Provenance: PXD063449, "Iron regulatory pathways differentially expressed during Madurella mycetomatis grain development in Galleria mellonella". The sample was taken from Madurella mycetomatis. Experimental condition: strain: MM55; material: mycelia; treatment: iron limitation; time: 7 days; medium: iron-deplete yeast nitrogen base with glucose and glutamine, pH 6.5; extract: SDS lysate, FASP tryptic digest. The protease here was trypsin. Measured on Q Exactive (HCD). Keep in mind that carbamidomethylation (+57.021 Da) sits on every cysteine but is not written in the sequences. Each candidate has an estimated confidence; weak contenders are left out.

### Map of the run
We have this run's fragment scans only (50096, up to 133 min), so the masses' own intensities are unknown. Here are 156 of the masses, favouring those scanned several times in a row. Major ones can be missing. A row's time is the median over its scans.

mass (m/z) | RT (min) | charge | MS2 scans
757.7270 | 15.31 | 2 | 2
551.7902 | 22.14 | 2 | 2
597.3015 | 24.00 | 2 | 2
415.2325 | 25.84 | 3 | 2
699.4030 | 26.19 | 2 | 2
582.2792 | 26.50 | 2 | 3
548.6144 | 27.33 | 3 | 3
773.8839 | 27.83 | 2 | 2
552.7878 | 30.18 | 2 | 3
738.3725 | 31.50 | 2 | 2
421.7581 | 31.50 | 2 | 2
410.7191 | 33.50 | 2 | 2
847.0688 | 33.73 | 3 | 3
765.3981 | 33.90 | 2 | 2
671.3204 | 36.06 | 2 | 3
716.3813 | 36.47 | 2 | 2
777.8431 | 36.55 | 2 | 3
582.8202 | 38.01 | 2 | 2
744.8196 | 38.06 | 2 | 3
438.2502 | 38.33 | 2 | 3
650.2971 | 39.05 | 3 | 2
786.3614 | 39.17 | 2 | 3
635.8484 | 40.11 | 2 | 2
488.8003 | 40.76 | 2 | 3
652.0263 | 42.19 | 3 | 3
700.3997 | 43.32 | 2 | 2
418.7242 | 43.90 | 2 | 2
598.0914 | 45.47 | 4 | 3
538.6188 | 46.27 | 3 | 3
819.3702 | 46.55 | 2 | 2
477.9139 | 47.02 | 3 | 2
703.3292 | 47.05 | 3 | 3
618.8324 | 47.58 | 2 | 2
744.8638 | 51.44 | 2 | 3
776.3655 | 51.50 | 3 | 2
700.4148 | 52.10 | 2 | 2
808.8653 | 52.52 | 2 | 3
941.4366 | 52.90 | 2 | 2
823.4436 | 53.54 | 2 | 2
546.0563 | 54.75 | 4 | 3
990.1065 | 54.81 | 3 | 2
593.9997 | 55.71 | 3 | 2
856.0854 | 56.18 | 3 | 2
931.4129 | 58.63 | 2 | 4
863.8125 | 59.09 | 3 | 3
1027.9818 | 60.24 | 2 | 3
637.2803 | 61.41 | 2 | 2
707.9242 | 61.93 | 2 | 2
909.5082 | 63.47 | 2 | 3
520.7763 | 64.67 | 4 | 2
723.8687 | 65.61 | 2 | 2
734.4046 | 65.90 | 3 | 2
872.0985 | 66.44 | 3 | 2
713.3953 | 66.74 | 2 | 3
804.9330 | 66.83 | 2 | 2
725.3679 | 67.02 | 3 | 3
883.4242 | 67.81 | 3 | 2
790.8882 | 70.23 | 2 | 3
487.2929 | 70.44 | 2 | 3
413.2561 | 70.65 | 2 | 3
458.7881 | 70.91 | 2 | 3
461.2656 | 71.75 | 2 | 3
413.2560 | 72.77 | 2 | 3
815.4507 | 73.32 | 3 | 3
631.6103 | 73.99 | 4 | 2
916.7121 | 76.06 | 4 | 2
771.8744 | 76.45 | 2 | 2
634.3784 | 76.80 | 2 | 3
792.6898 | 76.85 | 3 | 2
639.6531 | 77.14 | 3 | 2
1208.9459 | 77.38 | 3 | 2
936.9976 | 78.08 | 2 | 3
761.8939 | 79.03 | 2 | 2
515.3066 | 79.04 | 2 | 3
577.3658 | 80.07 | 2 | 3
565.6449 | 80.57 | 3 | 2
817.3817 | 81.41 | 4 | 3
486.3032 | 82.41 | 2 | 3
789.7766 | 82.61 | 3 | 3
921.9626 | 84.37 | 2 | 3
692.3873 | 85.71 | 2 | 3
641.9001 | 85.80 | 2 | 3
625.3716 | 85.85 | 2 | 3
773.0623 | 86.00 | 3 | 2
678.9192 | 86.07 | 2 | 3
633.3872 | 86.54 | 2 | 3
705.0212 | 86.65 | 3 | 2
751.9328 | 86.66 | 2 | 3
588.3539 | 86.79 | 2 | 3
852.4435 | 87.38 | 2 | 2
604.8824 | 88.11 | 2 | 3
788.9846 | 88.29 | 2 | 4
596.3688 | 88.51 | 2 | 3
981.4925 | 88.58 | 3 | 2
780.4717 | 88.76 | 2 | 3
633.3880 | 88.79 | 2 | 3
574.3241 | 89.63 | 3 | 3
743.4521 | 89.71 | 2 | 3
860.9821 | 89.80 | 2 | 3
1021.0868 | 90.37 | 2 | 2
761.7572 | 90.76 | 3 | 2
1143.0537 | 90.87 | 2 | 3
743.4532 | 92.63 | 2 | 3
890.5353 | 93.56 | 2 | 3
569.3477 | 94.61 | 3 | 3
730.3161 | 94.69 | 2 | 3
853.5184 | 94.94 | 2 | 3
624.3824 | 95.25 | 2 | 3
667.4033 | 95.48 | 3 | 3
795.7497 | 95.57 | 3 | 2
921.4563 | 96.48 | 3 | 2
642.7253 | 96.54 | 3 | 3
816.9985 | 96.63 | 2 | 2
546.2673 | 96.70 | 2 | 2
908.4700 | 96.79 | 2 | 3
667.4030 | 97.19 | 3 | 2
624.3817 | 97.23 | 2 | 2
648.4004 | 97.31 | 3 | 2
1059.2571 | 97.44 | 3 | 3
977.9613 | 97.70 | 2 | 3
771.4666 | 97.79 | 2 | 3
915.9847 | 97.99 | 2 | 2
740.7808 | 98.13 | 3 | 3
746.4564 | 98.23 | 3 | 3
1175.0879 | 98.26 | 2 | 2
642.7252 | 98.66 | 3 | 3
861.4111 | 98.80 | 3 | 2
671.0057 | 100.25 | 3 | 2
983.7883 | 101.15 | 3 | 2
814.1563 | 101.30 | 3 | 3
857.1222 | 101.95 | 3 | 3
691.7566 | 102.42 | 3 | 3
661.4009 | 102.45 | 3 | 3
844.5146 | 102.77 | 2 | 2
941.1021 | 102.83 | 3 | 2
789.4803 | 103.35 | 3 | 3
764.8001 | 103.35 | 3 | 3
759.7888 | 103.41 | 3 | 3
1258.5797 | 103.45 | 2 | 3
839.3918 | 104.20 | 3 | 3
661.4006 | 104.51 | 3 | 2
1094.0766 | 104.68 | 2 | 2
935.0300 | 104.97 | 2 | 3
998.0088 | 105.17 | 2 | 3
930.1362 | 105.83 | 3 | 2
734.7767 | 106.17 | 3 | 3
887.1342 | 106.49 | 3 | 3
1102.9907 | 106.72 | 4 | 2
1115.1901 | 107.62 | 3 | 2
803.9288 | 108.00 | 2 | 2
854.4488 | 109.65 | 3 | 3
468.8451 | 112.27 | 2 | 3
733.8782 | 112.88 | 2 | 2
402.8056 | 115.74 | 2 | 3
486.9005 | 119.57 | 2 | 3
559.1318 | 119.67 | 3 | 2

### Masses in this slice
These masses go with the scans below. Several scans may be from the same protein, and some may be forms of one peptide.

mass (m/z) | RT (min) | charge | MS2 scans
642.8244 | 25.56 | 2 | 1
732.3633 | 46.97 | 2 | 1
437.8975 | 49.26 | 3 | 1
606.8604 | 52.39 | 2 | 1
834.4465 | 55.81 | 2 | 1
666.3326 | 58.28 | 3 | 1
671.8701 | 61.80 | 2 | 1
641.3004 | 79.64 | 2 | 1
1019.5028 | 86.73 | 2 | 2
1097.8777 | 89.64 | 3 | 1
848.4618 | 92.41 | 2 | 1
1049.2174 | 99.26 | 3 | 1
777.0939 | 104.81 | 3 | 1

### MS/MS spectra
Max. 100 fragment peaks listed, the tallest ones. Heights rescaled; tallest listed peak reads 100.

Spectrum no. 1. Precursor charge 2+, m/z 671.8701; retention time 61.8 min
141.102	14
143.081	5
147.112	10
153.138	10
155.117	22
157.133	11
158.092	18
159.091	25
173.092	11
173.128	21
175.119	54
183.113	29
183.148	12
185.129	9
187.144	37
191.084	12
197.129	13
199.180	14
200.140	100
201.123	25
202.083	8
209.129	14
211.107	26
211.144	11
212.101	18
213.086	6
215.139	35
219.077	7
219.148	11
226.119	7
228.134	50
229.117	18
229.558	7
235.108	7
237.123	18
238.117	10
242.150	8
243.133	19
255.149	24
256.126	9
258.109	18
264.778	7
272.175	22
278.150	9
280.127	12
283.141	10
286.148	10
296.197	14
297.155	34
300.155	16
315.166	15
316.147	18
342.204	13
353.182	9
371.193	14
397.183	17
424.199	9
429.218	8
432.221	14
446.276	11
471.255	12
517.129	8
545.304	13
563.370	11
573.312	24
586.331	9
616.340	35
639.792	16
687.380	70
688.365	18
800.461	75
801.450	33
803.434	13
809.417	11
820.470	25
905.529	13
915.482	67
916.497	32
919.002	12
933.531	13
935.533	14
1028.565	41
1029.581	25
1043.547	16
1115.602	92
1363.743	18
Peak assignments:
175.119: y1 +R
432.221: y3 +QE
545.304: y4 +L
616.340: y5 +A
687.380: y6 +A
800.461: y7 +L
915.482: y8 +D
1028.565: y9 +L
1115.602: y10 +S
228.134: b2 +NL
315.166: b3 +S
158.092: y1-17
286.148: y2-18
211.107: b2-17
297.155: b3-18
200.140: a2
143.081: int(AA)
157.133: int(LA-28)
173.128: int(LS-28)
183.113: int(LS-18)
185.129: int(LA)
201.123: int(LS)
229.117: int(LD)
242.150: int(LQ)
258.109: int(QE)
300.155: int(DLA)
316.147: int(SLD)
342.204: int(LDL)
353.182: int(LQE-18)
371.193: int(LQE)
Hits:
  NLSLDLAALQER | confident, 99%

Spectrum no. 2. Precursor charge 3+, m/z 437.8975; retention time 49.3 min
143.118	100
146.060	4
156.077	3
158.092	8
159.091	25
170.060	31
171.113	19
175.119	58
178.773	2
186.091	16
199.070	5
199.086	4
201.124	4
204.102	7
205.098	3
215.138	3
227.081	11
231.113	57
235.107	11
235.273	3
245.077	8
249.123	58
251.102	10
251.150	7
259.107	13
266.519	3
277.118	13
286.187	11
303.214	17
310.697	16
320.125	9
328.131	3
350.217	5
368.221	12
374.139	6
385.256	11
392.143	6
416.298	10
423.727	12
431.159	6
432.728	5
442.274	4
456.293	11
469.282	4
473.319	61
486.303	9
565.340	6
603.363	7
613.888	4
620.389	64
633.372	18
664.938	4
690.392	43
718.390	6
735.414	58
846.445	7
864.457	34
Peak assignments:
175.119: y1 +R
303.214: y2 +K
416.298: y3 +L
473.319: y4 +G
620.389: y5 +F
310.697: y5(2+)
735.414: y6 +D
864.457: y7 +E
432.728: y7(2+)
171.113: b2 +GL
158.092: y1-17
286.187: y2-17
456.293: y4-17
603.363: y5-17
718.390: y6-17
846.445: y7-18
423.727: y7-18(2+)
143.118: a2
205.098: int(FG)
245.077: int(ED)
249.123: int(EF-28)
259.107: int(EF-18)
277.118: int(EF)
320.125: int(DFG)
392.143: int(FED)
Hits:
  GLEFEDFGLKR picked at isotope +1 | confident, 99%

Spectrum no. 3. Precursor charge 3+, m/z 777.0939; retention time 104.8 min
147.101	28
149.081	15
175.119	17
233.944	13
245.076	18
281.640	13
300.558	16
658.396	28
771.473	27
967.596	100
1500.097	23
Peak assignments:
175.119: y1 +R
658.396: y5
771.473: y6 +I
967.596: y8 +PV
245.076: b2 +DE
Hits:
  DEADKLLSIEFTPVIEQLLR | probable, 90%

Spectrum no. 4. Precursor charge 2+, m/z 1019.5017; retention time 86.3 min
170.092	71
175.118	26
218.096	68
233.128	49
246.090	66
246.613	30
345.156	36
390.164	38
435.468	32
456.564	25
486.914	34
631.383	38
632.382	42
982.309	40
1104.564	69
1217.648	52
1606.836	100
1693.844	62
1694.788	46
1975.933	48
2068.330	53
Peak assignments:
175.118: y1 +R
631.383: y5
1104.564: y9
1217.648: y10 +I
1606.836: y13 +PYE
1693.844: y14 +S
246.090: b2 +NM
345.156: b3 +V
218.096: a2
390.164: int(PYE)
Hits:
  NMVSPYEINLMDELTLR | probable, 90%

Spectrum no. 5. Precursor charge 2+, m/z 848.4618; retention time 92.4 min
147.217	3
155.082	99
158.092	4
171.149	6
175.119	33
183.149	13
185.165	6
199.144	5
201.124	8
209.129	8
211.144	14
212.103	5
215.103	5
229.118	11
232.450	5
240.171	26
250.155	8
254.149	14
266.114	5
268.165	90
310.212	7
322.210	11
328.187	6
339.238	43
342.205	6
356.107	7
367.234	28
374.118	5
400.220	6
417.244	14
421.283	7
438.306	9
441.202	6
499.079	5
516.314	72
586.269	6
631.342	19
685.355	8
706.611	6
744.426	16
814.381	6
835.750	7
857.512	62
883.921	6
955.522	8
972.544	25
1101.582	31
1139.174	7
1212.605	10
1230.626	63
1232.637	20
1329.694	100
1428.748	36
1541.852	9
Peak assignments:
175.119: y1 +R
417.244: y3 +LE
516.314: y4 +V
631.342: y5 +D
744.426: y6 +L
857.512: y7 +L
972.544: y8 +D
1101.582: y9 +E
1230.626: y10 +E
1329.694: y11 +V
1428.748: y12 +V
1541.852: y13 +L
155.082: b2 +GP
268.165: b3 +L
367.234: b4 +V
158.092: y1-17
400.220: y3-17
955.522: y8-17
1212.605: y10-18
250.155: b3-18
240.171: a3
339.238: a4
171.149: int(VV-28)
183.149: int(PL-28)
199.144: int(VV)
201.124: int(VE-28)
211.144: int(PL)
215.103: int(DV)
229.118: int(VE)
310.212: int(PLV)
328.187: int(VVE)
342.205: int(DLL)
356.107: int(EED-18)
374.118: int(EED)
Hits:
  GPLVVEEDLLDVLER | confident, 99%

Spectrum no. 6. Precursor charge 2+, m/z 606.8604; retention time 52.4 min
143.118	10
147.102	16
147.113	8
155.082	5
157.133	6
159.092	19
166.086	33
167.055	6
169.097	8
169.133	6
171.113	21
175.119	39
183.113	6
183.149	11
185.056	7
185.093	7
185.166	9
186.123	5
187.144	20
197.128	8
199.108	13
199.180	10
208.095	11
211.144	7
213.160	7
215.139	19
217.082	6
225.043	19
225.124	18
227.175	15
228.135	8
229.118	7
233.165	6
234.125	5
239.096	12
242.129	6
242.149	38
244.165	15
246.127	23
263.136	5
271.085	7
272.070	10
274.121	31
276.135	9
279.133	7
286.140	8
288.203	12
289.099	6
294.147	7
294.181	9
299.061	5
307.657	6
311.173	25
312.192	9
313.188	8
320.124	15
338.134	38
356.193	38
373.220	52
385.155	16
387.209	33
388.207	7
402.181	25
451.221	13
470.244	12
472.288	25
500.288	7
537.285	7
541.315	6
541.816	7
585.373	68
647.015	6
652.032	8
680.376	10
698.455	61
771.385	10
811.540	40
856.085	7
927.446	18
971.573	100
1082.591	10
Peak assignments:
175.119: y1 +R
373.220: y3 +PT
472.288: y4 +V
585.373: y5 +L
698.455: y6 +I
811.540: y7 +L
971.573: y8 +C
242.149: b2 +IQ
402.181: b3 +C
356.193: y3-17
541.315: y9-18(2+)
225.124: b2-17
385.155: b3-17
169.133: int(VP-28)
171.113: int(PT-28)
185.166: int(LV-28)
197.128: int(VP)
199.108: int(PT)
199.180: int(LI-28)
213.160: int(LV)
227.175: int(LI)
246.127: int(CL-28)
274.121: int(CL)
289.099: int(QC)
387.209: int(CLI)
500.288: int(CLIL)
541.816: y9-18(2+) M+1
Hits:
  IQCLILVPTR | confident, 99%

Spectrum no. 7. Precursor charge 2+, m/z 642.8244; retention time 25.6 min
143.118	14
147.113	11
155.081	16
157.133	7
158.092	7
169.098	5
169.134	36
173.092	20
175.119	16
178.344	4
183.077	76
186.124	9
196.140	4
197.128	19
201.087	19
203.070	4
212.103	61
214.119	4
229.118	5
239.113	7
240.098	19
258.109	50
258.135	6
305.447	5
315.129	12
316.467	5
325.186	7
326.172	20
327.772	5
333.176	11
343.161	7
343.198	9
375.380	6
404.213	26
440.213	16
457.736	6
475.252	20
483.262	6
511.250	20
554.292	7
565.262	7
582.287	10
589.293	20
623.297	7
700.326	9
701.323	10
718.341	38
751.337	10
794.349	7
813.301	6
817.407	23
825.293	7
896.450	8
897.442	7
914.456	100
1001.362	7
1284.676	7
Peak assignments:
147.113: y1 +K
333.176: y3 +GE
404.213: y4 +A
475.252: y5 +A
589.293: y6 +N
718.341: y7 +E
817.407: y8 +V
914.456: y9 +P
457.736: y9(2+)
201.087: b2 +EA
258.109: b3 +G
700.326: y7-18
896.450: y9-18
897.442: y9-17
183.077: b2-18
240.098: b3-18
173.092: a2
169.134: int(PV-28)
197.128: int(PV)
229.118: int(VE)
315.129: int(ENA)
326.172: int(PVE)
343.161: int(VEN)
440.213: int(PVEN)
511.250: int(PVENA)
582.287: int(PVENAA)
Hits:
  EAGLPVENAAGEK | confident, 99%

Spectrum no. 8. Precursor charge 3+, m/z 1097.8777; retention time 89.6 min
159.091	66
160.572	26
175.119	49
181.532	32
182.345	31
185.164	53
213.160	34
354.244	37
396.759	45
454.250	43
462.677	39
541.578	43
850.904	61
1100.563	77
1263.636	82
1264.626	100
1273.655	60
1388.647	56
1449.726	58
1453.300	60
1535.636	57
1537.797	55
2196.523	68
Peak assignments:
175.119: y1 +R
1100.563: y9
1263.636: y10 +Y
1449.726: y11 +W
213.160: b2 +VL
185.164: a2
159.091: imm(W)
Hits:
  VLLTPHMGYVEEATLDAWYDQQVENLVR picked at isotope +2 | possible, 60%

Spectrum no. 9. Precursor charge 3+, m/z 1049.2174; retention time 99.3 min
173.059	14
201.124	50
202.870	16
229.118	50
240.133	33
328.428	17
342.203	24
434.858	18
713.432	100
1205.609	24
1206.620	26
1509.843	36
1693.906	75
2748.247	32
Peak assignments:
713.432: y7
1509.843: y14
1693.906: y16 +PS
229.118: b2 +DL
342.203: b3 +L
201.124: a2
Hits:
  DLLMGIFEAGFEKPSPIQEESIPVALTGR picked at isotope +1 | possible, 60%

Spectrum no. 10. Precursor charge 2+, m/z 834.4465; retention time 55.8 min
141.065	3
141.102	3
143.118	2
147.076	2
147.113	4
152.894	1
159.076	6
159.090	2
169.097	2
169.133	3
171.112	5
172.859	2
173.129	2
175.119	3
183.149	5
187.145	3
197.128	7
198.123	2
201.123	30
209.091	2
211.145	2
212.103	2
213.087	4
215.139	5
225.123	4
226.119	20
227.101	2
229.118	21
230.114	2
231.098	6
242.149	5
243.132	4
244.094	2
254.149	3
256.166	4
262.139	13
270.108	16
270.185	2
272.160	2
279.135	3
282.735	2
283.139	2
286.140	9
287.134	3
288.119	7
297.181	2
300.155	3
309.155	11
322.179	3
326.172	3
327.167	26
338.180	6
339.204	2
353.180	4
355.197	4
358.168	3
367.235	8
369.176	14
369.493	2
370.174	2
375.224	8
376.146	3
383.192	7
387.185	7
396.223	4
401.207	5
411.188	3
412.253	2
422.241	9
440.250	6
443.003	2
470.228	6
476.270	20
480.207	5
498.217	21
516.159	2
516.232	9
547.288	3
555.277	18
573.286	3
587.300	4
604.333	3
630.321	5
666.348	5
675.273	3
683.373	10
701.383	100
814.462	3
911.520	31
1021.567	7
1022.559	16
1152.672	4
Peak assignments:
147.113: y1 +K
262.139: y2 +D
375.224: y3 +I
476.270: y4 +T
604.333: y5 +Q
701.383: y6 +P
814.462: y7 +I
911.520: y8 +P
1152.672: y10 +IQ
229.118: b2 +DL
286.140: b3 +G
387.185: b4 +T
516.232: b5 +E
587.300: y5-17
683.373: y6-18
1021.567: y9-18
1022.559: y9-17
369.176: b4-18
498.217: b5-18
201.123: a2
141.065: int(GT-18)
143.118: int(LG-28)
159.076: int(GT)
171.112: int(LG)
183.149: int(PI-28)
187.145: int(TI-28)
197.128: int(TI-18)
198.123: int(QP-28)
211.145: int(PI)
212.103: int(QT-18)
213.087: int(TE-18)
215.139: int(TI)
225.123: int(EI-18)
226.119: int(QP)
230.114: int(QT)
231.098: int(TE)
242.149: int(IQ)
243.132: int(EI)
254.149: int(LGT-18)
270.108: int(GTE-18)
272.160: int(LGT)
288.119: int(GTE)
309.155: int(PQT-18)
327.167: int(PQT)
339.204: int(IQP)
440.250: int(IPQT)
555.277: int(PQTID)
Hits:
  DLGTEIQPIPQTIDK | confident, 99%

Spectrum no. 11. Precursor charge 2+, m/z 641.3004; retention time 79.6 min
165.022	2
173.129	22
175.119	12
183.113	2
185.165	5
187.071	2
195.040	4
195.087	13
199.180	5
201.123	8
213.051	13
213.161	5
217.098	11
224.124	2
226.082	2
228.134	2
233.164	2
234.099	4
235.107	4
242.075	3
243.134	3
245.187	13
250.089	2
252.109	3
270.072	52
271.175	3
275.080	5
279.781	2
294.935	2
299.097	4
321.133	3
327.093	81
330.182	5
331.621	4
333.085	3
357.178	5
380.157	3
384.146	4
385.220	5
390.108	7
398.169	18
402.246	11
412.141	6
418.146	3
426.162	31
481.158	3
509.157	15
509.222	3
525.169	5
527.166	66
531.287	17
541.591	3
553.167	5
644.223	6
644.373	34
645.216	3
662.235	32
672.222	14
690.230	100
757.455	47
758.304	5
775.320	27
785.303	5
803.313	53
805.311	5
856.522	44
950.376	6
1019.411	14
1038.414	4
Peak assignments: nothing assigned
Hits: unknown

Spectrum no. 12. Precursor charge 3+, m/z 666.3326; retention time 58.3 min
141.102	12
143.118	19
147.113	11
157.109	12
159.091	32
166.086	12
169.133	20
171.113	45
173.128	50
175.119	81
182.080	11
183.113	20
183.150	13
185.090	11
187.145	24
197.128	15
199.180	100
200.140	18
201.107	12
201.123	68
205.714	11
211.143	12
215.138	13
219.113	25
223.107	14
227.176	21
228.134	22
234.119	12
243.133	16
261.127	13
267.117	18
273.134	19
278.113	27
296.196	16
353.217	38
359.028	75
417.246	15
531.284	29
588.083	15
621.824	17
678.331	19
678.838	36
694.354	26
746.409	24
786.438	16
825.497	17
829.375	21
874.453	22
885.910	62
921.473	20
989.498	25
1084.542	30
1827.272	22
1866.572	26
Peak assignments:
175.119: y1 +R
417.246: y3 +IE
531.284: y4 +N
694.354: y5 +Y
921.473: y7 +NL
1084.542: y8 +Y
678.331: y10(2+) +DR
885.910: y13(2+) +NWD
227.176: b2 +LI
157.109: y1-18
199.180: a2
159.091: imm(W)
Hits:
  LINWDDRYNLYNIER | confident, 99%

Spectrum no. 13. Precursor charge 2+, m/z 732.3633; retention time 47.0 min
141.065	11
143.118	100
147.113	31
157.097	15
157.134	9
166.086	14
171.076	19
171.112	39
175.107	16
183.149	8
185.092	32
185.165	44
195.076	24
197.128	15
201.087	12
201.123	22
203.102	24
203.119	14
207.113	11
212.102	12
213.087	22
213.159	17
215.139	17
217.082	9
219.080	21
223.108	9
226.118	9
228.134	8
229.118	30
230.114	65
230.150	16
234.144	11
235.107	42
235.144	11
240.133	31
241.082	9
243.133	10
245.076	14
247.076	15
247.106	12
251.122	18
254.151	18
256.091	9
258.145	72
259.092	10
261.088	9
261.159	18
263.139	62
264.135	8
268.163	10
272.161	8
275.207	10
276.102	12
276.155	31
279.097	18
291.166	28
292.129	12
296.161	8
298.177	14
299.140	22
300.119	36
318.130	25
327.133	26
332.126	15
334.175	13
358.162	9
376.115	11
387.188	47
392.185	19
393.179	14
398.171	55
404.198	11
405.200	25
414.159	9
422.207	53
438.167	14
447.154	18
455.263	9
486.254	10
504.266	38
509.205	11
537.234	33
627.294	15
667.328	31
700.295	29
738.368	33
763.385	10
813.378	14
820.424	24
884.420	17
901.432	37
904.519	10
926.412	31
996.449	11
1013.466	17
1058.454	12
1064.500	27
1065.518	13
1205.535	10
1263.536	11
Peak assignments:
147.113: y1 +K
276.155: y2 +E
405.200: y3 +E
504.266: y4 +V
667.328: y5 +Y
738.368: y6 +A
901.432: y7 +Y
1064.500: y8 +Y
171.112: b2 +GI
272.161: b3 +T
258.145: y2-18
387.188: y3-18
486.254: y4-18
254.151: b3-18
143.118: a2
334.175: int(AYV)
358.162: int(VEE)
392.185: int(YVE)
393.179: int(TQY)
398.171: int(YYA)
Hits:
  GITQYYAYVEEK | probable, 90%

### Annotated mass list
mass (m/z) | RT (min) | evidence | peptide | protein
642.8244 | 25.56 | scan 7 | EAGLPVENAAGEK | D-3-phosphoglycerate dehydrogenase (A0A175WHI2)
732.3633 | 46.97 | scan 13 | GITQYYAYVEEK | ATP-dependent RNA helicase DHH1 (A0A175WBI9)
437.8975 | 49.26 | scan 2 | GLEFEDFGLKR picked at isotope +1 | ATP-dependent RNA helicase DHH1 (A0A175WBI9)
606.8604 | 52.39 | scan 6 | IQCLILVPTR | ATP-dependent RNA helicase DHH1 (A0A175WBI9)
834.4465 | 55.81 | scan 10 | DLGTEIQPIPQTIDK | ATP-dependent RNA helicase DHH1 (A0A175WBI9)
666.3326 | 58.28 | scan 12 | LINWDDRYNLYNIER | ATP-dependent RNA helicase DHH1 (A0A175WBI9)
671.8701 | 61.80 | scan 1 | NLSLDLAALQER | D-3-phosphoglycerate dehydrogenase (A0A175WHI2)
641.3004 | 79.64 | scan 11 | unknown | -
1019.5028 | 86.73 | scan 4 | NMVSPYEINLMDELTLR | ATP-dependent RNA helicase DHH1 (A0A175WBI9)
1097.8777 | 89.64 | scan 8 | VLLTPHMGYVEEATLDAWYDQQVENLVR picked at isotope +2 (uncertain) | D-3-phosphoglycerate dehydrogenase (A0A175WHI2), if the peptide is right
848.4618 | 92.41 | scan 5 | GPLVVEEDLLDVLER | D-3-phosphoglycerate dehydrogenase (A0A175WHI2)
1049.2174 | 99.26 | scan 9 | DLLMGIFEAGFEKPSPIQEESIPVALTGR picked at isotope +1 (uncertain) | ATP-dependent RNA helicase DHH1 (A0A175WBI9), if the peptide is right
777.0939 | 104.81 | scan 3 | DEADKLLSIEFTPVIEQLLR | ATP-dependent RNA helicase DHH1 (A0A175WBI9)

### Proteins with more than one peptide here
- Scans 1, 5 and 7: 3 peptides of D-3-phosphoglycerate dehydrogenase (MMYC01_200358, A0A175WHI2). These scans cover residues 28-39, 142-154 and 205-219 of its 293 residues. Scan 8 may belong here too.
- Scans 2, 3, 4, 6, 10, 12 and 13: 7 peptides of ATP-dependent RNA helicase DHH1 (MMYC01_202787, A0A175WBI9). These scans cover residues 46-56, 116-125, 196-215, 241-269 and 387-416 of its 547 residues. Scan 9 may belong here too.